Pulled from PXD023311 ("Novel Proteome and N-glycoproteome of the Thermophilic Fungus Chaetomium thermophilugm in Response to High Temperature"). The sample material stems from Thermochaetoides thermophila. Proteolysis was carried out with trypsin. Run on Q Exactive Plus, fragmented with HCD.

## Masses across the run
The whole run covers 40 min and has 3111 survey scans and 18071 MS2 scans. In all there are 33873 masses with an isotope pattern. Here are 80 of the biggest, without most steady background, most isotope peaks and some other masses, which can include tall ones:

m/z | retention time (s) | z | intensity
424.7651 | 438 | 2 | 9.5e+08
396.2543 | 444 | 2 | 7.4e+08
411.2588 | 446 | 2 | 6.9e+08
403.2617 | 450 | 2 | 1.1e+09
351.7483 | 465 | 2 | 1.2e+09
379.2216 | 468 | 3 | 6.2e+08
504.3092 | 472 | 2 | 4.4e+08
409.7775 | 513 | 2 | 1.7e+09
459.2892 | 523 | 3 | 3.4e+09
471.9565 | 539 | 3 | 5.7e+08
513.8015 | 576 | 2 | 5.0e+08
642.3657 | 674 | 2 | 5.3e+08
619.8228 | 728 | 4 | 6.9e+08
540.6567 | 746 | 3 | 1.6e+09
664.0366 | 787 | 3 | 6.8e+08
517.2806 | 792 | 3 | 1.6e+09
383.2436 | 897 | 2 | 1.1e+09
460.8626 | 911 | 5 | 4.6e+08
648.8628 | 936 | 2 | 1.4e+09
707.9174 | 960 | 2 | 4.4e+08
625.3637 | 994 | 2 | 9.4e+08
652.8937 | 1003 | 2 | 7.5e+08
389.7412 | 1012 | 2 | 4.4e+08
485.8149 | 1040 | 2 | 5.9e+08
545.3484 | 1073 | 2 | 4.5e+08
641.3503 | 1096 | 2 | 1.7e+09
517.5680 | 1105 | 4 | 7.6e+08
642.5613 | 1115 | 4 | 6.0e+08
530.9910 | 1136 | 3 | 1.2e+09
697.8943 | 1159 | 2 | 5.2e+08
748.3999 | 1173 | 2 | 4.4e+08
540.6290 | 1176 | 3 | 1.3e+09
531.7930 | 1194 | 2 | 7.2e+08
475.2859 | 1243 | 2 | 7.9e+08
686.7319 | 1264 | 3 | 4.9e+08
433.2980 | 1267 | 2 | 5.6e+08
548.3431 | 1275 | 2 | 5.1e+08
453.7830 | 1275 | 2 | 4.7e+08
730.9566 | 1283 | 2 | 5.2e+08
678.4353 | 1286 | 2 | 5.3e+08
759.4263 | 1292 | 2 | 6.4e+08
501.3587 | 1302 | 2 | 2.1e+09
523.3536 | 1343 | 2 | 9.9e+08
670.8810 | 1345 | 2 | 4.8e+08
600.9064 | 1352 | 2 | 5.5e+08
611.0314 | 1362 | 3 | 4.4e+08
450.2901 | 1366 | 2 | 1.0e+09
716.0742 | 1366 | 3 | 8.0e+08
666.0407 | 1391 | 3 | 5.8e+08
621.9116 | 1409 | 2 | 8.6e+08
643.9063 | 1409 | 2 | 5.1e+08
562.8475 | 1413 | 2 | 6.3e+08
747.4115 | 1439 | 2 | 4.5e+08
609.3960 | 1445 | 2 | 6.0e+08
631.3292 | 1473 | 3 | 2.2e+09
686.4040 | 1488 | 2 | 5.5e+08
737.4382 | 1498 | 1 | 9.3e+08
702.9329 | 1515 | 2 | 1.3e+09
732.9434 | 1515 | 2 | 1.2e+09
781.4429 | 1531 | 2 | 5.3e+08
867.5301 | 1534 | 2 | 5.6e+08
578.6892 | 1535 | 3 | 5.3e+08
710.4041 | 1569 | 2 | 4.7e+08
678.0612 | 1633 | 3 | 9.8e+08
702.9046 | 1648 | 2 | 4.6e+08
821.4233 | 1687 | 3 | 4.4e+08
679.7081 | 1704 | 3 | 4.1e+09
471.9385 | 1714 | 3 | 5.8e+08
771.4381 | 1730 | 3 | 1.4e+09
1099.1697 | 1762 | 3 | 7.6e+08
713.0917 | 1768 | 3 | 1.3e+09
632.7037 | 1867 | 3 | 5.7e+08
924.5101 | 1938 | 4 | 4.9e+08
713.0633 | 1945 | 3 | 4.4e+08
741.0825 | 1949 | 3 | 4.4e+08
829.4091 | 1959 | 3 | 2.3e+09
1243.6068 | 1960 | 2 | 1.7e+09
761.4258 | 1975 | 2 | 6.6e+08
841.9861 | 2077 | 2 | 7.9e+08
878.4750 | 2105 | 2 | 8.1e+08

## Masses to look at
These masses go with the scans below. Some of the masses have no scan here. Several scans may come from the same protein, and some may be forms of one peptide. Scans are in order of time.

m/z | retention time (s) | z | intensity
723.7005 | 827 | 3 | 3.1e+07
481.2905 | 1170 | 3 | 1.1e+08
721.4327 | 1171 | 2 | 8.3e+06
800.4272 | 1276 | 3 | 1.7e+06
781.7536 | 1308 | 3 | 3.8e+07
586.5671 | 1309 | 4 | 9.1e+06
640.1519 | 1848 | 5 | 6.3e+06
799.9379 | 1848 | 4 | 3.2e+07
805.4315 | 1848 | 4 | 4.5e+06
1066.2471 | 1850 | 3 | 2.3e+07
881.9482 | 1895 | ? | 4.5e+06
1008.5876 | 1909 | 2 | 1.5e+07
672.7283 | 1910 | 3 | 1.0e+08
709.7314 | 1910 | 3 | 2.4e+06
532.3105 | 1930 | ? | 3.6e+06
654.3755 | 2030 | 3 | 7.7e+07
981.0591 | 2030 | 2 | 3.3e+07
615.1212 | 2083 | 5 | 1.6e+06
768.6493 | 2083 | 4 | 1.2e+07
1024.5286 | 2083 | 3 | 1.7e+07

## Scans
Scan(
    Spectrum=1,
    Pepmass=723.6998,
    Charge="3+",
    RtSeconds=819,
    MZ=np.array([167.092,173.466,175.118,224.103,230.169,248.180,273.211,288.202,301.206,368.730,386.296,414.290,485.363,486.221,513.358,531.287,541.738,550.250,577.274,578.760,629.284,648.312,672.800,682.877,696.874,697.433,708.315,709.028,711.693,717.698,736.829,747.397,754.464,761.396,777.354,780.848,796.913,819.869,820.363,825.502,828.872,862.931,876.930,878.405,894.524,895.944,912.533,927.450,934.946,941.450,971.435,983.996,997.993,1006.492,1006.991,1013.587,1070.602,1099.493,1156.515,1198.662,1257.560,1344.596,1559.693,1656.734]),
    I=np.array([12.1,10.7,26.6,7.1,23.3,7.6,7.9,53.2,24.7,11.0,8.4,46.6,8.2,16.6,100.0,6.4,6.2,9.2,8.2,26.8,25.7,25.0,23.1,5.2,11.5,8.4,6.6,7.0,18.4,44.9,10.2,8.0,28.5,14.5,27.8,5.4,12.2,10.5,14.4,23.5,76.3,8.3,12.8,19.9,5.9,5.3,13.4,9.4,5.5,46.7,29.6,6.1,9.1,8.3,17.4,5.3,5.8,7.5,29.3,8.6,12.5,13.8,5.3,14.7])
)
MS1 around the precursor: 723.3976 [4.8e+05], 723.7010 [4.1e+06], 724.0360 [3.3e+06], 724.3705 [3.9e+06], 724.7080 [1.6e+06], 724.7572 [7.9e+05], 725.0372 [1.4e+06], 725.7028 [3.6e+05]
Best match: (+229.16)-AIVPSGASTGQH(+57.02)EAC(+57.02)ELR (prob. 0.90)
From: Enolase (CTHT_0067300, G0SGR6, Chaetomium thermophilum)
Fragment annotation: [(175.118, "y1+ +R"), (288.202, "y2+ +L"), (577.274, "y4+ +C(+57.02)E"), (648.312, "y5+ +A"), (777.354, "y6+ +E"), (971.435, "y7+ +H(+57.02)"), (486.221, "y7++"), (1099.493, "y8+ +Q"), (550.250, "y8++"), (1156.515, "y9+ +G"), (578.760, "y9++"), (1257.560, "y10+ +T"), (629.284, "y10++"), (1344.596, "y11+ +S"), (672.800, "y11++"), (708.315, "y12++ +A"), (736.829, "y13++ +G"), (1559.693, "y14+ +S"), (1656.734, "y15+ +P"), (828.872, "y15++"), (878.405, "y16++ +V"), (934.946, "y17++ +I"), (301.206, "b1+ +(+229.16)-A"), (414.290, "b2+ +I"), (513.358, "b3+ +V"), (754.464, "b6+ +PSG"), (825.502, "b7+ +A"), (912.533, "b8+ +S"), (1013.587, "b9+ +T"), (1070.602, "b10+ +G"), (1198.662, "b11+ +Q"), (696.874, "b12++ +H(+57.02)"), (761.396, "b13++ +E"), (796.913, "b14++ +A"), (876.930, "b15++ +C(+57.02)"), (941.450, "b16++ +E"), (997.993, "b17++ +L"), (541.738, "y8-NH3++"), (819.869, "y15-H2O++"), (820.363, "y15-NH3++"), (894.524, "b8-H2O+"), (273.211, "a1+"), (386.296, "a2+"), (485.363, "a3+"), (717.698, "p-H2O+++"), (230.169, "cleaved tag")]

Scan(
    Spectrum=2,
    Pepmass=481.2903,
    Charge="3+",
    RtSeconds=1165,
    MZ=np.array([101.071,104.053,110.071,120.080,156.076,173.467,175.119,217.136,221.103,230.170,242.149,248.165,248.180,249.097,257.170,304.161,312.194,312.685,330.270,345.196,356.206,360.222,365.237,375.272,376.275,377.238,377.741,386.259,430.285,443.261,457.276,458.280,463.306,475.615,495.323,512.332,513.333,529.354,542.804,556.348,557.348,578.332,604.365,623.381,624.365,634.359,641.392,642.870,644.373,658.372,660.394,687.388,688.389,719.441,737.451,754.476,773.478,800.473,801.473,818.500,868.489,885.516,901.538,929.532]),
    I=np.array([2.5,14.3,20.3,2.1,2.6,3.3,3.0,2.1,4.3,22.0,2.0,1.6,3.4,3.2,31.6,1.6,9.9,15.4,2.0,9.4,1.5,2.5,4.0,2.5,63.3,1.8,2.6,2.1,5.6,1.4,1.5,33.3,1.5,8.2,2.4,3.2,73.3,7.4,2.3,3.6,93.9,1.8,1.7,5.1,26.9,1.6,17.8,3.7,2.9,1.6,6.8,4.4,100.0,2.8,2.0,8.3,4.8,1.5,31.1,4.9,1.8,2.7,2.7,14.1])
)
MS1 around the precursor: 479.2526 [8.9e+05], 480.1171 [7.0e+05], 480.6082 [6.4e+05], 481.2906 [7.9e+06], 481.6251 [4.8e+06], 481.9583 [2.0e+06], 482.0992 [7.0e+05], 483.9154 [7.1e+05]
Best match: (+229.16)-DLVMLQHK(+229.16) (prob. 0.99)
From: Saccharopine dehydrogenase [NADP(+), L-glutamate-forming] (CTHT_0065790, G0SGC1, Chaetomium thermophilum)
Fragment annotation: [(376.275, "y1+ +K(+229.16)"), (513.333, "y2+ +H"), (257.170, "y2++"), (641.392, "y3+ +Q"), (754.476, "y4+ +L"), (377.741, "y4++"), (885.516, "y5+ +M"), (443.261, "y5++"), (345.196, "b1+ +(+229.16)-D"), (458.280, "b2+ +L"), (557.348, "b3+ +V"), (688.389, "b4+ +M"), (801.473, "b5+ +L"), (929.532, "b6+ +Q"), (495.323, "y2-H2O+"), (623.381, "y3-H2O+"), (624.365, "y3-NH3+"), (312.685, "y3-NH3++"), (737.451, "y4-NH3+"), (868.489, "y5-NH3+"), (430.285, "a2+"), (529.354, "a3+"), (660.394, "a4+"), (773.478, "a5+"), (901.538, "a6+"), (475.615, "p-NH3+++"), (242.149, "int LQ"), (101.071, "immonium Q"), (104.053, "immonium M"), (110.071, "immonium H"), (230.170, "cleaved tag")]

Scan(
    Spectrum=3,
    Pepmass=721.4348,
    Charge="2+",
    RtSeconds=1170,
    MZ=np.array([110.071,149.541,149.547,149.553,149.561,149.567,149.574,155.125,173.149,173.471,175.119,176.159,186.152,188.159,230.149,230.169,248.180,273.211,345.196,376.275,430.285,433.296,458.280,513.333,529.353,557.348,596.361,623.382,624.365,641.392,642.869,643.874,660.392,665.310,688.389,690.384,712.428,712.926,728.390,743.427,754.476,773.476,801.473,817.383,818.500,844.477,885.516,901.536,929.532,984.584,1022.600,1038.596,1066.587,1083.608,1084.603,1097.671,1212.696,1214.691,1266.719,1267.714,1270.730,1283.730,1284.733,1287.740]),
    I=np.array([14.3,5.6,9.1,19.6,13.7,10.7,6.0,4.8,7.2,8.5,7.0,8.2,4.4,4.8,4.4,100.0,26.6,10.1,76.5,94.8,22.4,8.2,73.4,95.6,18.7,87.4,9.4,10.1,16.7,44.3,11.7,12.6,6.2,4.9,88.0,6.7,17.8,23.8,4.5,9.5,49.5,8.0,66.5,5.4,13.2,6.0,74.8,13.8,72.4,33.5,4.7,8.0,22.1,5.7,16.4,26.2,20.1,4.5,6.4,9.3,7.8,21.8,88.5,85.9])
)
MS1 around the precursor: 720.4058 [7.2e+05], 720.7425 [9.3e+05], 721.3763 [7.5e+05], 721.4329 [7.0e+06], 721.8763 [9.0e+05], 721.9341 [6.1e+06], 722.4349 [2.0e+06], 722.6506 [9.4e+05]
The same neutral mass as scan 2, in a different charge state and at about the same time. Shared peaks include that scan's b4+, b5+, b6+, y1+, y2+, y3+, y4+ and y5+.
Best match: (+229.16)-DLVMLQHK(+229.16) (prob. 0.99)
From: Saccharopine dehydrogenase [NADP(+), L-glutamate-forming] (CTHT_0065790, G0SGC1, Chaetomium thermophilum)
Fragment annotation: [(376.275, "y1+ +K(+229.16)"), (513.333, "y2+ +H"), (641.392, "y3+ +Q"), (754.476, "y4+ +L"), (885.516, "y5+ +M"), (984.584, "y6+ +V"), (1097.671, "y7+ +L"), (345.196, "b1+ +(+229.16)-D"), (458.280, "b2+ +L"), (557.348, "b3+ +V"), (688.389, "b4+ +M"), (801.473, "b5+ +L"), (929.532, "b6+ +Q"), (1066.587, "b7+ +H"), (623.382, "y3-H2O+"), (624.365, "y3-NH3+"), (430.285, "a2+"), (529.353, "a3+"), (660.392, "a4+"), (773.476, "a5+"), (901.536, "a6+"), (1038.596, "a7+"), (712.428, "p-H2O++"), (110.071, "immonium H"), (230.169, "cleaved tag"), (712.926, "p-H2O++ 13C")]

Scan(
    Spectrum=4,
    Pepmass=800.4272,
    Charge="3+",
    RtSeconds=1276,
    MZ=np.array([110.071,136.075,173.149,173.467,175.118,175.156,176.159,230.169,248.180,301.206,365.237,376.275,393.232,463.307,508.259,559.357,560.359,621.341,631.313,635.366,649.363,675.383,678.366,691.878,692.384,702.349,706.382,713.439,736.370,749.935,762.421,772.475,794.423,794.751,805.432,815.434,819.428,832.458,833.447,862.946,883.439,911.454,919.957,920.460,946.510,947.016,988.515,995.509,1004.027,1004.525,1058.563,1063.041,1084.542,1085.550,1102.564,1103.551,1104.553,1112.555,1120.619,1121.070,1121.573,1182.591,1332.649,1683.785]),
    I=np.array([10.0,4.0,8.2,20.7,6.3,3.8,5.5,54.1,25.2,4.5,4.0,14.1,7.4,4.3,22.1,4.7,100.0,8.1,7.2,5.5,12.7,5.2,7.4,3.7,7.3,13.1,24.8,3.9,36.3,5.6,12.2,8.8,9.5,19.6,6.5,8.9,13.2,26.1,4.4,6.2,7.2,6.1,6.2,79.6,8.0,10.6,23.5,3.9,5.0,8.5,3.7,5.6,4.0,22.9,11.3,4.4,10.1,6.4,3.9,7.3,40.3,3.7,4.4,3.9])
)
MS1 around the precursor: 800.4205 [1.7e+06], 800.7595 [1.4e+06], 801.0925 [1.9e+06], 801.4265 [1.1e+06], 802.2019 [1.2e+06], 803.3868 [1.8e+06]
Best match: not identified

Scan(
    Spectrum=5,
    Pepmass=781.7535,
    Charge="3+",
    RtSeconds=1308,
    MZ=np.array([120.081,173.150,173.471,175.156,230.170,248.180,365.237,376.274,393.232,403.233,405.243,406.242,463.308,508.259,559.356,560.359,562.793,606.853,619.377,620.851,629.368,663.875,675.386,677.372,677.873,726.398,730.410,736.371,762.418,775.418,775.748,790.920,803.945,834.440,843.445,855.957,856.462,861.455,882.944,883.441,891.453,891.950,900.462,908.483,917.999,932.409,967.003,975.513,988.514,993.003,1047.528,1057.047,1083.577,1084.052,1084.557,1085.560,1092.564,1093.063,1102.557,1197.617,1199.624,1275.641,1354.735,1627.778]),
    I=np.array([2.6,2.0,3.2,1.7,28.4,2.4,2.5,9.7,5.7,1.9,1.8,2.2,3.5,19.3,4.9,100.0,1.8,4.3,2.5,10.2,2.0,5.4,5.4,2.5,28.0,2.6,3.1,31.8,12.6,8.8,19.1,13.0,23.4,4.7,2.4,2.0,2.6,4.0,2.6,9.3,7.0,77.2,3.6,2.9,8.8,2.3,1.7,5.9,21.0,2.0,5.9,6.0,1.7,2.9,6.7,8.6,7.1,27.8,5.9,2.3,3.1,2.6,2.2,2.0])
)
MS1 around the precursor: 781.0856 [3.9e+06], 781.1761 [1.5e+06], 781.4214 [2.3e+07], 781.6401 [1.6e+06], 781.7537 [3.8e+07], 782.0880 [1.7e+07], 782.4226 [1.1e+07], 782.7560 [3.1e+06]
Best match: (+229.16)-YDLDFK(+229.16)NPESDPSK(+229.16) isolated at M+1 (prob. 0.99)
From: Enolase (CTHT_0067300, G0SGR6, Chaetomium thermophilum)
Fragment annotation: [(376.274, "y1+ +K(+229.16)"), (463.308, "y2+ +S"), (560.359, "y3+ +P"), (675.386, "y4+ +D"), (762.418, "y5+ +S"), (891.453, "y6+ +E"), (988.514, "y7+ +P"), (1102.557, "y8+ +N"), (730.410, "y9++ +K(+229.16)"), (803.945, "y10++ +F"), (861.455, "y11++ +D"), (917.999, "y12++ +L"), (975.513, "y13++ +D"), (393.232, "b1+ +(+229.16)-Y"), (508.259, "b2+ +D"), (736.371, "b4+ +LD"), (883.441, "b5+ +F"), (620.851, "b6++ +K(+229.16)"), (1354.735, "b7+ +N"), (677.873, "b7++"), (726.398, "b8++ +P"), (790.920, "b9++ +E"), (834.440, "b10++ +S"), (891.950, "b11++ +D"), (967.003, "y13-NH3++"), (882.944, "b11-H2O++"), (365.237, "a1+"), (775.418, "p-H2O+++"), (775.748, "p-NH3+++"), (619.377, "int FK(+229.16)N"), (120.081, "immonium F"), (230.170, "cleaved tag")]

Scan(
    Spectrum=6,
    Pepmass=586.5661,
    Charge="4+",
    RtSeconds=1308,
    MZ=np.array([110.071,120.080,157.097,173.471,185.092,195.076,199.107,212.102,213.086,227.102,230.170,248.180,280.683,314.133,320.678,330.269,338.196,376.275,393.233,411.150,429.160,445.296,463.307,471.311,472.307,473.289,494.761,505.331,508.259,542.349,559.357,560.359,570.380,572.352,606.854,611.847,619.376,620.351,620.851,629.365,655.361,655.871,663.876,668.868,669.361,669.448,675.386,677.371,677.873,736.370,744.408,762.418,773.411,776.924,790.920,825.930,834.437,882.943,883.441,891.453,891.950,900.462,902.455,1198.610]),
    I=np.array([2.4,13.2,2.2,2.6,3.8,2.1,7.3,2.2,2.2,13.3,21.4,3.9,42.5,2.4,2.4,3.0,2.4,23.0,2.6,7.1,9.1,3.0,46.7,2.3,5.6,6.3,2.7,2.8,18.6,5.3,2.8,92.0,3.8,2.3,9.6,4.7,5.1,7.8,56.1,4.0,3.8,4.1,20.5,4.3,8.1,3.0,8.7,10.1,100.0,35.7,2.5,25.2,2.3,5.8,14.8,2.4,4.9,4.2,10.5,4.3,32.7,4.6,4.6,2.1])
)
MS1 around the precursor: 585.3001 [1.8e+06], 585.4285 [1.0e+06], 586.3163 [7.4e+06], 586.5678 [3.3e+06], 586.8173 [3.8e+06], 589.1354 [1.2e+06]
Best match: (+229.16)-YDLDFK(+229.16)NPESDPSK(+229.16) isolated at M+1 (prob. 0.99)
From: Enolase (CTHT_0067300, G0SGR6, Chaetomium thermophilum)
Fragment annotation: [(376.275, "y1+ +K(+229.16)"), (463.307, "y2+ +S"), (560.359, "y3+ +P"), (280.683, "y3++"), (675.386, "y4+ +D"), (338.196, "y4++"), (762.418, "y5+ +S"), (891.453, "y6+ +E"), (494.761, "y7++ +P"), (393.233, "b1+ +(+229.16)-Y"), (508.259, "b2+ +D"), (736.370, "b4+ +LD"), (883.441, "b5+ +F"), (620.851, "b6++ +K(+229.16)"), (677.873, "b7++ +N"), (790.920, "b9++ +PE"), (834.437, "b10++ +S"), (891.950, "b11++ +D"), (445.296, "y2-H2O+"), (542.349, "y3-H2O+"), (744.408, "y5-H2O+"), (611.847, "b6-H2O++"), (668.868, "b7-H2O++"), (669.361, "b7-NH3++"), (825.930, "b10-NH3++"), (882.943, "b11-H2O++"), (157.097, "int PS-CO"), (185.092, "int PS"), (199.107, "int PE-CO"), (212.102, "int NP"), (213.086, "int DP"), (227.102, "int PE"), (314.133, "int PES"), (429.160, "int PESD"), (472.307, "int K(+229.16)N"), (505.331, "int FK(+229.16)"), (619.376, "int FK(+229.16)N"), (120.080, "immonium F"), (230.170, "cleaved tag")]

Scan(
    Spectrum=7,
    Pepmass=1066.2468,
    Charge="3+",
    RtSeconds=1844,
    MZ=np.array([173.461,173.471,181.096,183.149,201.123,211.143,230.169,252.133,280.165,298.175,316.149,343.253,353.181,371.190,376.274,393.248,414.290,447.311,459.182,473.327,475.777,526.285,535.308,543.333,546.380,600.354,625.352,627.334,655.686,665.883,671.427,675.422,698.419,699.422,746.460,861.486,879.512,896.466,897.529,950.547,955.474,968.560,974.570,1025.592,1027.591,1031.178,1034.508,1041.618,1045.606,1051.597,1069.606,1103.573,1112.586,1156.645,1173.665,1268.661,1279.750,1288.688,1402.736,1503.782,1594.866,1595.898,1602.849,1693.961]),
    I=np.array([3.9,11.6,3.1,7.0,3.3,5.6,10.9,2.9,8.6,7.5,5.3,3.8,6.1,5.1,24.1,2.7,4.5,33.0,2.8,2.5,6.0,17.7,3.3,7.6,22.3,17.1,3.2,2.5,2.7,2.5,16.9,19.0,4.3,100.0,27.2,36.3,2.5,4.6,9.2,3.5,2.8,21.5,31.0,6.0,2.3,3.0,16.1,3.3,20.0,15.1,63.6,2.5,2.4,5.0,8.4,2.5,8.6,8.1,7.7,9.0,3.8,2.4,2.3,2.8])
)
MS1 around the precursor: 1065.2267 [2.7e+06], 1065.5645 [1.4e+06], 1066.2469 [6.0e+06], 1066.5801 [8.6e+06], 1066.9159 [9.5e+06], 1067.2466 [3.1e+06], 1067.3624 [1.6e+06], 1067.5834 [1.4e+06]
Best match: (+229.16)-LAEGVPTATPISLDVTNDQALDAEVAK(+229.16) (prob. 0.99)
From: Saccharopine dehydrogenase [NADP(+), L-glutamate-forming] (CTHT_0065790, G0SGC1, Chaetomium thermophilum)
Fragment annotation: [(376.274, "y1+ +K(+229.16)"), (447.311, "y2+ +A"), (546.380, "y3+ +V"), (675.422, "y4+ +E"), (746.460, "y5+ +A"), (861.486, "y6+ +D"), (974.570, "y7+ +L"), (1045.606, "y8+ +A"), (1173.665, "y9+ +Q"), (1288.688, "y10+ +D"), (1402.736, "y11+ +N"), (1503.782, "y12+ +T"), (1602.849, "y13+ +V"), (343.253, "b1+ +(+229.16)-L"), (414.290, "b2+ +A"), (543.333, "b3+ +E"), (600.354, "b4+ +G"), (699.422, "b5+ +V"), (897.529, "b7+ +PT"), (968.560, "b8+ +A"), (1069.606, "b9+ +T"), (1279.750, "b11+ +PI"), (1693.961, "b15+"), (1027.591, "y8-H2O+"), (1156.645, "y9-NH3+"), (879.512, "b7-H2O+"), (950.547, "b8-H2O+"), (1051.597, "b9-H2O+"), (671.427, "a5+"), (1041.618, "a9+"), (183.149, "int PI-CO"), (201.123, "int IS"), (211.143, "int PI"), (280.165, "int VPT-H2O"), (298.175, "int VPT"), (316.149, "int SLD"), (371.190, "int PTAT"), (459.182, "int TNDQ"), (526.285, "int PISLD"), (625.352, "int PISLDV"), (230.169, "cleaved tag")]

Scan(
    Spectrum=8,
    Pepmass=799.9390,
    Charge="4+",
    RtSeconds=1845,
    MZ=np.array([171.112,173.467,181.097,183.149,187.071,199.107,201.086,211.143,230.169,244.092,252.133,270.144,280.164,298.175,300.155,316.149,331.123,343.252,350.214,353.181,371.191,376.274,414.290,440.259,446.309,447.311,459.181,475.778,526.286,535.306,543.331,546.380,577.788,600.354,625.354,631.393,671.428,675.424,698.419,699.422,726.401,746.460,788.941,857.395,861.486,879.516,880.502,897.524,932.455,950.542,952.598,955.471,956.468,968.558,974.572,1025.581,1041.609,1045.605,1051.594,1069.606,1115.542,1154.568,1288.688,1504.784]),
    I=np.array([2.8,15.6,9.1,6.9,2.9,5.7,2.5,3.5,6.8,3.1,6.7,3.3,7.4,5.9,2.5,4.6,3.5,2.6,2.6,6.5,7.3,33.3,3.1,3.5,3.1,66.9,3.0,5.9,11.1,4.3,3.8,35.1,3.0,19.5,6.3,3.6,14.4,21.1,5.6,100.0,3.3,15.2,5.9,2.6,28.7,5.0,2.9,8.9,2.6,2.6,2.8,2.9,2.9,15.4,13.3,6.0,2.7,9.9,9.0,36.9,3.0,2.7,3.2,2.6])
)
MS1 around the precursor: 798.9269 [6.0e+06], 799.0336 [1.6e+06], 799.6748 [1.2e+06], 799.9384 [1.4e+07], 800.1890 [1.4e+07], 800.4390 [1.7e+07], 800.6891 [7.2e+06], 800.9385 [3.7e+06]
The same neutral mass as scan 7, at another charge and at about the same time. The peaks in common include that scan's y2+, y3+, y4+, y5+, y6+, y7+, y8+ and y10+.
Best match: (+229.16)-LAEGVPTATPISLDVTNDQALDAEVAK(+229.16) (prob. 0.99)
From: Saccharopine dehydrogenase [NADP(+), L-glutamate-forming] (CTHT_0065790, G0SGC1, Chaetomium thermophilum)
Fragment annotation: [(376.274, "y1+ +K(+229.16)"), (447.311, "y2+ +A"), (546.380, "y3+ +V"), (675.424, "y4+ +E"), (746.460, "y5+ +A"), (861.486, "y6+ +D"), (974.572, "y7+ +L"), (1045.605, "y8+ +A"), (1288.688, "y10+ +DQ"), (343.252, "b1+ +(+229.16)-L"), (414.290, "b2+ +A"), (543.331, "b3+ +E"), (600.354, "b4+ +G"), (699.422, "b5+ +V"), (897.524, "b7+ +PT"), (968.558, "b8+ +A"), (1069.606, "b9+ +T"), (879.516, "b7-H2O+"), (950.542, "b8-H2O+"), (1051.594, "b9-H2O+"), (671.428, "a5+"), (1041.609, "a9+"), (171.112, "int VA"), (181.097, "int PT-H2O"), (183.149, "int PI-CO"), (187.071, "int EG"), (199.107, "int PT"), (201.086, "int AE"), (211.143, "int PI"), (244.092, "int DQ"), (252.133, "int PTA-H2O"), (270.144, "int PTA"), (280.164, "int VPT-H2O"), (298.175, "int VPT"), (300.155, "int ALD"), (316.149, "int SLD"), (331.123, "int TND"), (371.191, "int PTAT"), (459.181, "int TNDQ"), (526.286, "int PISLD"), (625.354, "int PISLDV"), (230.169, "cleaved tag")]

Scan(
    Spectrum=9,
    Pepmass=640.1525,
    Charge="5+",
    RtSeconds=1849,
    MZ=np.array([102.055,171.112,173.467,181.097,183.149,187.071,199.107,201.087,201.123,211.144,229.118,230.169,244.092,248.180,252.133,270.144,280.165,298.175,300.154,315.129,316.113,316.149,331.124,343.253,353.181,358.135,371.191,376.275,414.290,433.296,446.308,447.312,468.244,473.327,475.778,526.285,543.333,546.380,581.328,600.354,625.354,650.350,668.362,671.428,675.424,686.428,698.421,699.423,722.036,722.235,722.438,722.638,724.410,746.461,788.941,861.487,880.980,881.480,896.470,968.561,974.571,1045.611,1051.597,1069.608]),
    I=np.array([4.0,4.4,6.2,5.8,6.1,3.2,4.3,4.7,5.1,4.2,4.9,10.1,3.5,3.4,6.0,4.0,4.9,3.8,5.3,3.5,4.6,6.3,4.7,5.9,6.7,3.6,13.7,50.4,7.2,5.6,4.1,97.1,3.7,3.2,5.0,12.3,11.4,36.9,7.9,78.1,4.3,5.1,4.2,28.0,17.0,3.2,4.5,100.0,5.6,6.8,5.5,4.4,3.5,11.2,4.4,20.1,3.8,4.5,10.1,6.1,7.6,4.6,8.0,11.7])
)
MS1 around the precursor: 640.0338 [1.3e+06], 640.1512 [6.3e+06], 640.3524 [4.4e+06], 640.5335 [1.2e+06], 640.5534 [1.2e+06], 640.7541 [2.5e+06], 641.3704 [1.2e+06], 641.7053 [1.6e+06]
The same neutral mass as scan 8, in a different charge state and at about the same time. The peaks in common include that scan's y1+, y2+, y3+, y4+, y5+, y6+, y7+ and y8+.
Best match: (+229.16)-LAEGVPTATPISLDVTNDQALDAEVAK(+229.16) (prob. 0.99)
From: Saccharopine dehydrogenase [NADP(+), L-glutamate-forming] (CTHT_0065790, G0SGC1, Chaetomium thermophilum)
Fragment annotation: [(376.275, "y1+ +K(+229.16)"), (447.312, "y2+ +A"), (546.380, "y3+ +V"), (675.424, "y4+ +E"), (746.461, "y5+ +A"), (861.487, "y6+ +D"), (974.571, "y7+ +L"), (1045.611, "y8+ +A"), (343.253, "b1+ +(+229.16)-L"), (414.290, "b2+ +A"), (543.333, "b3+ +E"), (600.354, "b4+ +G"), (699.423, "b5+ +V"), (968.561, "b8+ +PTA"), (1069.608, "b9+ +T"), (1051.597, "b9-H2O+"), (671.428, "a5+"), (171.112, "int VA"), (181.097, "int PT-H2O"), (183.149, "int PI-CO"), (187.071, "int EG"), (199.107, "int PT"), (201.087, "int AE"), (201.123, "int IS"), (211.144, "int PI"), (229.118, "int LD"), (244.092, "int DQ"), (252.133, "int PTA-H2O"), (270.144, "int PTA"), (280.165, "int VPT-H2O"), (298.175, "int VPT"), (300.154, "int ALD"), (315.129, "int DQA"), (316.113, "int DAE"), (316.149, "int SLD"), (331.124, "int TND"), (358.135, "int NDQ"), (371.191, "int PTAT"), (468.244, "int PTATP"), (526.285, "int PISLD"), (581.328, "int PTATPI"), (625.354, "int PISLDV"), (102.055, "immonium E"), (230.169, "cleaved tag")]

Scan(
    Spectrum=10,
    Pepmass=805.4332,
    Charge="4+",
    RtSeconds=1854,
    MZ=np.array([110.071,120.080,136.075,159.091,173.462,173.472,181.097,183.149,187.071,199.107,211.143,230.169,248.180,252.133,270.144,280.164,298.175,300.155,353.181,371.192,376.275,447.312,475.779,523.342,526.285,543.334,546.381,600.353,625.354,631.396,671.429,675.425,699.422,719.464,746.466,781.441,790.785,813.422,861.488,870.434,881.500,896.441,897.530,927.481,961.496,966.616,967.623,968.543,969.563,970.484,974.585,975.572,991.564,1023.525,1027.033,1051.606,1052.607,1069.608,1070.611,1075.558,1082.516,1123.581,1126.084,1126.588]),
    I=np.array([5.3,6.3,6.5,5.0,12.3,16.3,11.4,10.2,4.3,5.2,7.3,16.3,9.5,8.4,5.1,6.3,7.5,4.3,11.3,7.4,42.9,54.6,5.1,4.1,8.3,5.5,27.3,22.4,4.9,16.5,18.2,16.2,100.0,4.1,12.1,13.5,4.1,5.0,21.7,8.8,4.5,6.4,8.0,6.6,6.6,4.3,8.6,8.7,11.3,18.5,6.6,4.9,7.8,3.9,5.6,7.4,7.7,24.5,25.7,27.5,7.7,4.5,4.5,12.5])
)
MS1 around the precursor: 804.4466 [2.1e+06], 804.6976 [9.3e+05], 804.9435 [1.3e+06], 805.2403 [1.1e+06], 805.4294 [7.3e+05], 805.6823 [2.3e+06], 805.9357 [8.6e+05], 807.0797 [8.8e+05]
Compared with scan 8, the neutral mass is about 21.98 Da heavier. Shared peaks include that scan's b7+, b9+, y1+, y2+, y3+, y4+, y5+ and y6+.
Best match: (+229.16)-LAEGVPTATPISLDVTNDQALDAEVAK(+229.16) plus a sodium ion in place of a proton (+21.982 Da), site not determined (prob. 0.90)
From: Saccharopine dehydrogenase [NADP(+), L-glutamate-forming] (CTHT_0065790, G0SGC1, Chaetomium thermophilum)
Fragment annotation: [(376.275, "y1+ +K(+229.16)"), (447.312, "y2+ +A"), (546.381, "y3+ +V"), (675.425, "y4+ +E"), (746.466, "y5+ +A"), (861.488, "y6+ +D"), (870.434, "y14++"), (970.484, "y16++ +SL"), (1027.033, "y17++ +I"), (1075.558, "y18++ +P"), (1126.084, "y19++ +T"), (543.334, "b3+ +(+229.16)-LAE"), (600.353, "b4+ +G"), (699.422, "b5+ +V"), (897.530, "b7+ +PT"), (1069.608, "b9+ +AT"), (961.496, "y16-H2O++"), (1051.606, "b9-H2O+"), (671.429, "a5+"), (181.097, "int PT-H2O"), (183.149, "int PI-CO"), (187.071, "int EG"), (199.107, "int PT"), (211.143, "int PI"), (252.133, "int PTA-H2O"), (270.144, "int PTA"), (280.164, "int VPT-H2O"), (298.175, "int VPT"), (300.155, "int ALD"), (371.192, "int PTAT"), (526.285, "int PISLD"), (625.354, "int PISLDV"), (230.169, "cleaved tag"), (1052.607, "b9-H2O+ 13C"), (1070.611, "b9+ 13C")]

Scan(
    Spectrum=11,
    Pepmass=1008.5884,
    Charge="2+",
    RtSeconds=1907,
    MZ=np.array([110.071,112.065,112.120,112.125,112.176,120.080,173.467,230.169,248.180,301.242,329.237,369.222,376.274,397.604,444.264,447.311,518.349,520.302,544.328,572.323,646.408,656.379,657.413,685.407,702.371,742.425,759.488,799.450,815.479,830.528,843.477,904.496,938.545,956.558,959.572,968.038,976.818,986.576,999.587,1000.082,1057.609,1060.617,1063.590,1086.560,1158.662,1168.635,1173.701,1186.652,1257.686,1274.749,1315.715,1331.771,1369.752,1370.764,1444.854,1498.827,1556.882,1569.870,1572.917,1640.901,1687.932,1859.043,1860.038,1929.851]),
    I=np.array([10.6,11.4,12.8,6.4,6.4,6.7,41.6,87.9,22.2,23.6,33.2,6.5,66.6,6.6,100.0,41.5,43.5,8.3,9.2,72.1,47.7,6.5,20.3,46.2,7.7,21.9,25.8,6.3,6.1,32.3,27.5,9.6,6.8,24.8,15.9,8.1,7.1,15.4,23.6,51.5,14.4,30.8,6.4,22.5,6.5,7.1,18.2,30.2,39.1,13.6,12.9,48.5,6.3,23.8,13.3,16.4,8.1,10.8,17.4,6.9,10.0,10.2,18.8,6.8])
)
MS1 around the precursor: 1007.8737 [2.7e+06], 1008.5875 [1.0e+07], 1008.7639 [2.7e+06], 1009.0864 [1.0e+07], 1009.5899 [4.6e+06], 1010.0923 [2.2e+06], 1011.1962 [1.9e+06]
Best match: (+229.16)-VN(+0.98)QIGTLTEAIQAAK(+229.16) (prob. 0.99)
From: Enolase (CTHT_0067300, G0SGR6, Chaetomium thermophilum)
Fragment annotation: [(376.274, "y1+ +K(+229.16)"), (447.311, "y2+ +A"), (518.349, "y3+ +A"), (646.408, "y4+ +Q"), (759.488, "y5+ +I"), (830.528, "y6+ +A"), (959.572, "y7+ +E"), (1060.617, "y8+ +T"), (1173.701, "y9+ +L"), (1274.749, "y10+ +T"), (1331.771, "y11+ +G"), (1444.854, "y12+ +I"), (1572.917, "y13+ +Q"), (1687.932, "y14+ +N(+0.98)"), (329.237, "b1+ +(+229.16)-V"), (444.264, "b2+ +N(+0.98)"), (572.323, "b3+ +Q"), (685.407, "b4+ +I"), (742.425, "b5+ +G"), (843.477, "b6+ +T"), (956.558, "b7+ +L"), (1057.609, "b8+ +T"), (1186.652, "b9+ +E"), (1257.686, "b10+ +A"), (1370.764, "b11+ +I"), (1498.827, "b12+ +Q"), (1569.870, "b13+ +A"), (1640.901, "b14+ +A"), (938.545, "b7-H2O+"), (1168.635, "b9-H2O+"), (301.242, "a1+"), (544.328, "a3+"), (657.413, "a4+"), (815.479, "a6+"), (999.587, "p-H2O++"), (1000.082, "p-NH3++"), (230.169, "cleaved tag")]

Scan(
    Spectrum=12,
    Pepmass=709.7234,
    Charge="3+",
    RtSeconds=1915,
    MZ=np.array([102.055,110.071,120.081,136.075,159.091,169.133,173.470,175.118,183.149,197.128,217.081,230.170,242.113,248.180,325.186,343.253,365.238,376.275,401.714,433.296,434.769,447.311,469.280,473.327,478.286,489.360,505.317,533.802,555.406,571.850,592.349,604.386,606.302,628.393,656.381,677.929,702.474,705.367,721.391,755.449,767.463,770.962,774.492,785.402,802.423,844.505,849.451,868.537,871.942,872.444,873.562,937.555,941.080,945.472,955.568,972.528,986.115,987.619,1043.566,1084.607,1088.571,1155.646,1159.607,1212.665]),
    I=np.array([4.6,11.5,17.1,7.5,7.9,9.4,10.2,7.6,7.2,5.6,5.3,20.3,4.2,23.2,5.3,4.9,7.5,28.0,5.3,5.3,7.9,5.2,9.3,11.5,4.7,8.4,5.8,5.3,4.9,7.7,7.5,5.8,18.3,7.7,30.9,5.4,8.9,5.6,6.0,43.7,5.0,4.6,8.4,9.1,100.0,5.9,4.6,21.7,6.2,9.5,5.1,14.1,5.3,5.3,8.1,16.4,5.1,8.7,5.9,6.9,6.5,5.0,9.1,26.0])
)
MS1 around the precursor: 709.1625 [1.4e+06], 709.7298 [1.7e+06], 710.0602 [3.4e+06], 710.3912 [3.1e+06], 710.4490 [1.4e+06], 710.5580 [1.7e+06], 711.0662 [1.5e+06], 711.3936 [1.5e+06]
Best match: (+229.16)-PTLDVLSEAGIPVTVAC(+57.02)R (prob. 0.99)
From: Saccharopine dehydrogenase [NADP(+), L-glutamate-forming] (CTHT_0065790, G0SGC1, Chaetomium thermophilum)
Fragment annotation: [(175.118, "y1+ +R"), (606.302, "y5+"), (705.367, "y6+ +V"), (802.423, "y7+ +P"), (401.714, "y7++"), (972.528, "y9+ +GI"), (1043.566, "y10+ +A"), (656.381, "b4+"), (755.449, "b5+ +V"), (868.537, "b6+ +L"), (955.568, "b7+ +S"), (1084.607, "b8+ +E"), (1155.646, "b9+ +A"), (1212.665, "b10+ +G"), (785.402, "y7-NH3+"), (937.555, "b7-H2O+"), (169.133, "int PV-CO"), (197.128, "int PV"), (217.081, "int SE"), (102.055, "immonium E"), (230.170, "cleaved tag")]

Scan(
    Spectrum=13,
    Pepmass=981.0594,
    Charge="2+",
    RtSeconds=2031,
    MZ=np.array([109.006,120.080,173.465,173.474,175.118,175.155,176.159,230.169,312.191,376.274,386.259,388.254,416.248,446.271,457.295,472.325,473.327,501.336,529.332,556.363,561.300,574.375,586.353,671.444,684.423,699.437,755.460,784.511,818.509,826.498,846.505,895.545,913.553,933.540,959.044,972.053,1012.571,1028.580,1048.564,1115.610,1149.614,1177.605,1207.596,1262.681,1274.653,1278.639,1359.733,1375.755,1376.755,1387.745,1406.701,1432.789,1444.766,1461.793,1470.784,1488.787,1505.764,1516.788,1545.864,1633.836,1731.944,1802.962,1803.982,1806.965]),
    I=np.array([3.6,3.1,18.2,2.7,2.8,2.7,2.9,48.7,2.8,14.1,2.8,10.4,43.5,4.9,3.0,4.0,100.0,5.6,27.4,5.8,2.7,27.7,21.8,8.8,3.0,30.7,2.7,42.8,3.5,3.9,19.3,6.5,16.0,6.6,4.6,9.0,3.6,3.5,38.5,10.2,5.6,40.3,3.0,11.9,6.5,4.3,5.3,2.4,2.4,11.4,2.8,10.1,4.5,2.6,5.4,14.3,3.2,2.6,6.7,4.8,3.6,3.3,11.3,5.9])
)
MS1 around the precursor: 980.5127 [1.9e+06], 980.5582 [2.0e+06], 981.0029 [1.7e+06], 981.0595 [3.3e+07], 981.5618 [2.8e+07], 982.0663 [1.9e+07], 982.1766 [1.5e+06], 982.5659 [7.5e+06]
Best match: (+229.16)-WIGLFSDEPITPK(+229.16) (prob. 0.99)
From: Saccharopine dehydrogenase [NADP(+), L-glutamate-forming] (CTHT_0065790, G0SGC1, Chaetomium thermophilum)
Fragment annotation: [(376.274, "y1+ +K(+229.16)"), (473.327, "y2+ +P"), (574.375, "y3+ +T"), (784.511, "y5+ +PI"), (913.553, "y6+ +E"), (1028.580, "y7+ +D"), (1115.610, "y8+ +S"), (1262.681, "y9+ +F"), (1375.755, "y10+ +L"), (1432.789, "y11+ +G"), (1545.864, "y12+ +I"), (416.248, "b1+ +(+229.16)-W"), (529.332, "b2+ +I"), (586.353, "b3+ +G"), (699.437, "b4+ +L"), (846.505, "b5+ +F"), (933.540, "b6+ +S"), (1048.564, "b7+ +D"), (1177.605, "b8+ +E"), (1274.653, "b9+ +P"), (1387.745, "b10+ +I"), (1488.787, "b11+ +T"), (556.363, "y3-H2O+"), (895.545, "y6-H2O+"), (1470.784, "b11-H2O+"), (388.254, "a1+"), (501.336, "a2+"), (671.444, "a4+"), (818.509, "a5+"), (1149.614, "a8+"), (972.053, "p-H2O++"), (312.191, "int PIT"), (120.080, "immonium F"), (230.169, "cleaved tag"), (1376.755, "y10+ 13C")]
Looks chimeric with: (+229.16)-VGAVQAAWIFEDASLR [z=2] - y1+ 175.118, b2+ 386.259, y4+ 446.271, b3+ 457.295, y5+ 561.300, b5+ 684.423, b6+ 755.460, b7+ 826.498, b8+ 1012.571, y11+ 1278.639, y12+ 1406.701, y13+ 1505.764, b12+ 1516.788, y15+ 1633.836

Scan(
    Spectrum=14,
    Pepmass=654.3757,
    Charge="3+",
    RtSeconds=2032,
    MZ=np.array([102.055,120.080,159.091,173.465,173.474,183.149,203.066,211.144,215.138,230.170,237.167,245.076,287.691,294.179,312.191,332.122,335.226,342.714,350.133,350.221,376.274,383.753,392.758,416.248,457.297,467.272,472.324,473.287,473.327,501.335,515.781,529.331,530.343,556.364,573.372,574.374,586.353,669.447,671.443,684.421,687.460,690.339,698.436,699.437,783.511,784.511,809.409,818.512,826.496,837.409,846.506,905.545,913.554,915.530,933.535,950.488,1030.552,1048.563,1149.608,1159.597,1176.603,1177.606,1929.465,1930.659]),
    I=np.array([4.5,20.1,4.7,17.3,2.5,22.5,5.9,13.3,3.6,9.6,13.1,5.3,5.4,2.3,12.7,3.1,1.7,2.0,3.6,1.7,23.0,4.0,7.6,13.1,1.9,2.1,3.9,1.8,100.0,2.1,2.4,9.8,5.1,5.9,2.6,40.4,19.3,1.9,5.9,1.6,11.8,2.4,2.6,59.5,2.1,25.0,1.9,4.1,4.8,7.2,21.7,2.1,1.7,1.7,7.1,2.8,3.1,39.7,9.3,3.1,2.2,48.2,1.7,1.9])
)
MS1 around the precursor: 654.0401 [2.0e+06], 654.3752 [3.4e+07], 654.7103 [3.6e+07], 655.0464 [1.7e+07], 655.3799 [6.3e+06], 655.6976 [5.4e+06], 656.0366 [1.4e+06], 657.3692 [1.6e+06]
The same neutral mass as scan 13, in a different charge state and at about the same time. Shared peaks include scan 13's b6+, b7+, b8+, y1+, y2+, y3+, y5+ and y6+.
Best match: (+229.16)-WIGLFSDEPITPK(+229.16) (prob. 0.99)
From: Saccharopine dehydrogenase [NADP(+), L-glutamate-forming] (CTHT_0065790, G0SGC1, Chaetomium thermophilum)
Fragment annotation: [(376.274, "y1+ +K(+229.16)"), (473.327, "y2+ +P"), (237.167, "y2++"), (574.374, "y3+ +T"), (287.691, "y3++"), (687.460, "y4+ +I"), (784.511, "y5+ +P"), (392.758, "y5++"), (913.554, "y6+ +E"), (416.248, "b1+ +(+229.16)-W"), (529.331, "b2+ +I"), (586.353, "b3+ +G"), (699.437, "b4+ +L"), (846.506, "b5+ +F"), (933.535, "b6+ +S"), (1048.563, "b7+ +D"), (1177.606, "b8+ +E"), (556.364, "y3-H2O+"), (669.447, "y4-H2O+"), (335.226, "y4-H2O++"), (383.753, "y5-H2O++"), (915.530, "b6-H2O+"), (1030.552, "b7-H2O+"), (1159.597, "b8-H2O+"), (501.335, "a2+"), (671.443, "a4+"), (818.512, "a5+"), (905.545, "a6+"), (1149.608, "a8+"), (183.149, "int PI-CO"), (203.066, "int SD"), (211.144, "int PI"), (215.138, "int IT"), (245.076, "int DE"), (294.179, "int PIT-H2O"), (312.191, "int PIT"), (332.122, "int FSD-H2O"), (350.133, "int FSD"), (102.055, "immonium E"), (120.080, "immonium F"), (159.091, "immonium W"), (230.170, "cleaved tag")]
Looks chimeric with: (+229.16)-VGAVQAAWIFEDASLR [z=3] - b3+ 457.297, b5+ 684.421, y6+ 690.339, b7+ 826.496, y7+ 837.409, y8+ 950.488

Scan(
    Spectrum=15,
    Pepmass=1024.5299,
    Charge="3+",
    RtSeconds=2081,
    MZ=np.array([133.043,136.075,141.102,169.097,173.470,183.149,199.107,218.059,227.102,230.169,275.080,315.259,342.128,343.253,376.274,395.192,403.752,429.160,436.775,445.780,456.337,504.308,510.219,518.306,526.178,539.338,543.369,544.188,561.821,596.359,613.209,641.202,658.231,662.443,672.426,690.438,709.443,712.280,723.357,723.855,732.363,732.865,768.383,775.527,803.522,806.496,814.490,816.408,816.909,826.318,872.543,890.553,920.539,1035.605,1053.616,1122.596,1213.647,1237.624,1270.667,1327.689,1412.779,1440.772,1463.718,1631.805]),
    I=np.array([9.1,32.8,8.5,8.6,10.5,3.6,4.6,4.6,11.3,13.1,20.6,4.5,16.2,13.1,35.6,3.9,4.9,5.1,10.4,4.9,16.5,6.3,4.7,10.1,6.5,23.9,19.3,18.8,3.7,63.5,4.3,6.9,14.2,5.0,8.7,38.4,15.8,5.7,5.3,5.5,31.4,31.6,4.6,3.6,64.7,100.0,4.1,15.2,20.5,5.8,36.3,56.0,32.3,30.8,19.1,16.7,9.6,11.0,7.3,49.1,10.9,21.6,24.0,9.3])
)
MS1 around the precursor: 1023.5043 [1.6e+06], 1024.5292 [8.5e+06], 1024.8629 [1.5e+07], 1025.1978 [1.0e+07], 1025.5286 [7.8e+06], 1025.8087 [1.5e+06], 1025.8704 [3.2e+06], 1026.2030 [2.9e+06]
Best match: (+229.16)-IISFLSYC(+57.02)GGLPAPEDSDNPLGYK(+229.16) (prob. 0.99)
From: Saccharopine dehydrogenase [NADP(+), L-glutamate-forming] (CTHT_0065790, G0SGC1, Chaetomium thermophilum)
Fragment annotation: [(376.274, "y1+ +K(+229.16)"), (539.338, "y2+ +Y"), (596.359, "y3+ +G"), (709.443, "y4+ +L"), (806.496, "y5+ +P"), (403.752, "y5++"), (920.539, "y6+ +N"), (1122.596, "y8+ +SD"), (1237.624, "y9+ +D"), (1463.718, "y11+ +PE"), (732.363, "y11++"), (1631.805, "y13+ +PA"), (816.408, "y13++"), (343.253, "b1+ +(+229.16)-I"), (456.337, "b2+ +I"), (543.369, "b3+ +S"), (690.438, "b4+ +F"), (803.522, "b5+ +L"), (890.553, "b6+ +S"), (1053.616, "b7+ +Y"), (1213.647, "b8+ +C(+57.02)"), (1270.667, "b9+ +G"), (1327.689, "b10+ +G"), (1440.772, "b11+ +L"), (723.357, "y11-H2O++"), (723.855, "y11-NH3++"), (672.426, "b4-H2O+"), (872.543, "b6-H2O+"), (1035.605, "b7-H2O+"), (315.259, "a1+"), (662.443, "a4+"), (775.527, "a5+"), (1412.779, "a11+"), (141.102, "int PA-CO"), (169.097, "int PA"), (199.107, "int PE-CO"), (218.059, "int C(+57.02)G"), (227.102, "int PE"), (275.080, "int C(+57.02)GG"), (342.128, "int PED"), (395.192, "int PAPE"), (429.160, "int PEDS"), (510.219, "int PAPED"), (544.188, "int PEDSD"), (658.231, "int PEDSDN"), (133.043, "immonium C(cam)"), (136.075, "immonium Y"), (230.169, "cleaved tag"), (732.865, "y11++ 13C"), (816.909, "y13++ 13C")]

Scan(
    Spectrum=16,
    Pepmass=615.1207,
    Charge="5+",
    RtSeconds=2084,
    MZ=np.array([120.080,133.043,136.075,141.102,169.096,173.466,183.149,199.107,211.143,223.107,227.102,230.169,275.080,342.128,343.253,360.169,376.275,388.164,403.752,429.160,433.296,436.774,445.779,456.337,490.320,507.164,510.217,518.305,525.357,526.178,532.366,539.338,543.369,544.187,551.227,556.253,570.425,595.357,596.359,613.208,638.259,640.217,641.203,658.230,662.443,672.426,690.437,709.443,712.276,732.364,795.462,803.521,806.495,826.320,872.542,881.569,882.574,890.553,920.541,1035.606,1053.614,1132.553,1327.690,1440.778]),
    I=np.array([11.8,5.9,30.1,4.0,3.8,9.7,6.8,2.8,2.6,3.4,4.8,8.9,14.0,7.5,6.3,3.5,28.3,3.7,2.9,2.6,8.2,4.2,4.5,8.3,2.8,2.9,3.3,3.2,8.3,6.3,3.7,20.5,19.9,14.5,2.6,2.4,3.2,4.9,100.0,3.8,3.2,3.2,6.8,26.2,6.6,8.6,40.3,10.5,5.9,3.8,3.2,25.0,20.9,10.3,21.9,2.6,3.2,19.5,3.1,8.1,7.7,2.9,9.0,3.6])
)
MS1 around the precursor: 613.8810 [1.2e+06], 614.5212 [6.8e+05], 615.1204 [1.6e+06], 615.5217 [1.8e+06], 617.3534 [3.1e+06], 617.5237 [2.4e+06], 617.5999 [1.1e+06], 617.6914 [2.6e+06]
The same neutral mass as scan 15, in a different charge state and at about the same time. Shared peaks include that scan's y1+, y2+, y3+, y4+, y5+, y5++, y6+ and y11++.
Best match: (+229.16)-IISFLSYC(+57.02)GGLPAPEDSDNPLGYK(+229.16) (prob. 0.99)
From: Saccharopine dehydrogenase [NADP(+), L-glutamate-forming] (CTHT_0065790, G0SGC1, Chaetomium thermophilum)
Fragment annotation: [(376.275, "y1+ +K(+229.16)"), (539.338, "y2+ +Y"), (596.359, "y3+ +G"), (709.443, "y4+ +L"), (806.495, "y5+ +P"), (403.752, "y5++"), (920.541, "y6+ +N"), (732.364, "y11++"), (343.253, "b1+ +(+229.16)-I"), (456.337, "b2+ +I"), (543.369, "b3+ +S"), (690.437, "b4+ +F"), (803.521, "b5+ +L"), (890.553, "b6+ +S"), (1053.614, "b7+ +Y"), (1327.690, "b10+ +C(+57.02)GG"), (1440.778, "b11+ +L"), (525.357, "b3-H2O+"), (672.426, "b4-H2O+"), (872.542, "b6-H2O+"), (1035.606, "b7-H2O+"), (662.443, "a4+"), (141.102, "int PA-CO"), (169.096, "int PA"), (183.149, "int LP-CO"), (199.107, "int PE-CO"), (211.143, "int LP"), (227.102, "int PE"), (275.080, "int C(+57.02)GG"), (342.128, "int PED"), (388.164, "int C(+57.02)GGL"), (429.160, "int PEDS"), (510.217, "int PAPED"), (544.187, "int PEDSD"), (658.230, "int PEDSDN"), (120.080, "immonium F"), (133.043, "immonium C(cam)"), (136.075, "immonium Y"), (230.169, "cleaved tag")]

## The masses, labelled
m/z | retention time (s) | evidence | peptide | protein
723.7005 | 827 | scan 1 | (+229.16)-AIVPSGASTGQH(+57.02)EAC(+57.02)ELR | Enolase (G0SGR6)
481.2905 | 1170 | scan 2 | (+229.16)-DLVMLQHK(+229.16) | Saccharopine dehydrogenase [NADP(+), L-glutamate-forming] (G0SGC1)
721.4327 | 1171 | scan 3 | (+229.16)-DLVMLQHK(+229.16) | Saccharopine dehydrogenase [NADP(+), L-glutamate-forming] (G0SGC1)
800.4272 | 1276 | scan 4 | unknown | -
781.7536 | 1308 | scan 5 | (+229.16)-YDLDFK(+229.16)NPESDPSK(+229.16) isolated at M+1 | Enolase (G0SGR6)
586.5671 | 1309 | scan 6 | (+229.16)-YDLDFK(+229.16)NPESDPSK(+229.16) isolated at M+1 | Enolase (G0SGR6)
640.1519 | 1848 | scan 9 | (+229.16)-LAEGVPTATPISLDVTNDQALDAEVAK(+229.16) | Saccharopine dehydrogenase [NADP(+), L-glutamate-forming] (G0SGC1)
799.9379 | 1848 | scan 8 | (+229.16)-LAEGVPTATPISLDVTNDQALDAEVAK(+229.16) | Saccharopine dehydrogenase [NADP(+), L-glutamate-forming] (G0SGC1)
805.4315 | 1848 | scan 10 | (+229.16)-LAEGVPTATPISLDVTNDQALDAEVAK(+229.16) with a sodium ion in place of a proton (+21.982 Da); the site is not settled | Saccharopine dehydrogenase [NADP(+), L-glutamate-forming] (G0SGC1)
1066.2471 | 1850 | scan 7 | (+229.16)-LAEGVPTATPISLDVTNDQALDAEVAK(+229.16) | Saccharopine dehydrogenase [NADP(+), L-glutamate-forming] (G0SGC1)
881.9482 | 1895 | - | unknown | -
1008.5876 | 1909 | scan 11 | (+229.16)-VN(+0.98)QIGTLTEAIQAAK(+229.16) | Enolase (G0SGR6)
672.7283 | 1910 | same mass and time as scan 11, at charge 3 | (+229.16)-VN(+0.98)QIGTLTEAIQAAK(+229.16) | Enolase (G0SGR6)
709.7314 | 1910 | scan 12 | (+229.16)-PTLDVLSEAGIPVTVAC(+57.02)R | Saccharopine dehydrogenase [NADP(+), L-glutamate-forming] (G0SGC1)
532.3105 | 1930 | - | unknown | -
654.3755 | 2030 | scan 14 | (+229.16)-WIGLFSDEPITPK(+229.16) | Saccharopine dehydrogenase [NADP(+), L-glutamate-forming] (G0SGC1)
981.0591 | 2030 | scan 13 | (+229.16)-WIGLFSDEPITPK(+229.16) | Saccharopine dehydrogenase [NADP(+), L-glutamate-forming] (G0SGC1)
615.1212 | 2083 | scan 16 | (+229.16)-IISFLSYC(+57.02)GGLPAPEDSDNPLGYK(+229.16) | Saccharopine dehydrogenase [NADP(+), L-glutamate-forming] (G0SGC1)
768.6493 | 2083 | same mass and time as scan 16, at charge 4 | (+229.16)-IISFLSYC(+57.02)GGLPAPEDSDNPLGYK(+229.16) | Saccharopine dehydrogenase [NADP(+), L-glutamate-forming] (G0SGC1)
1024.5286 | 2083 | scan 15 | (+229.16)-IISFLSYC(+57.02)GGLPAPEDSDNPLGYK(+229.16) | Saccharopine dehydrogenase [NADP(+), L-glutamate-forming] (G0SGC1)

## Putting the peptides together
- Scans 1, 5, 6 and 11: 3 peptides of Enolase (CTHT_0067300, G0SGR6, Chaetomium thermophilum). These scans cover residues 33-50, 260-273 and 348-362 of its 438 residues.
- Scans 2, 3, 7, 8, 9, 10, 12, 13, 14, 15 and 16: 5 peptides of Saccharopine dehydrogenase [NADP(+), L-glutamate-forming] (CTHT_0065790, G0SGC1, Chaetomium thermophilum). These scans cover residues 20-37, 45-71, 151-174, 324-336 and 359-366 of its 450 residues.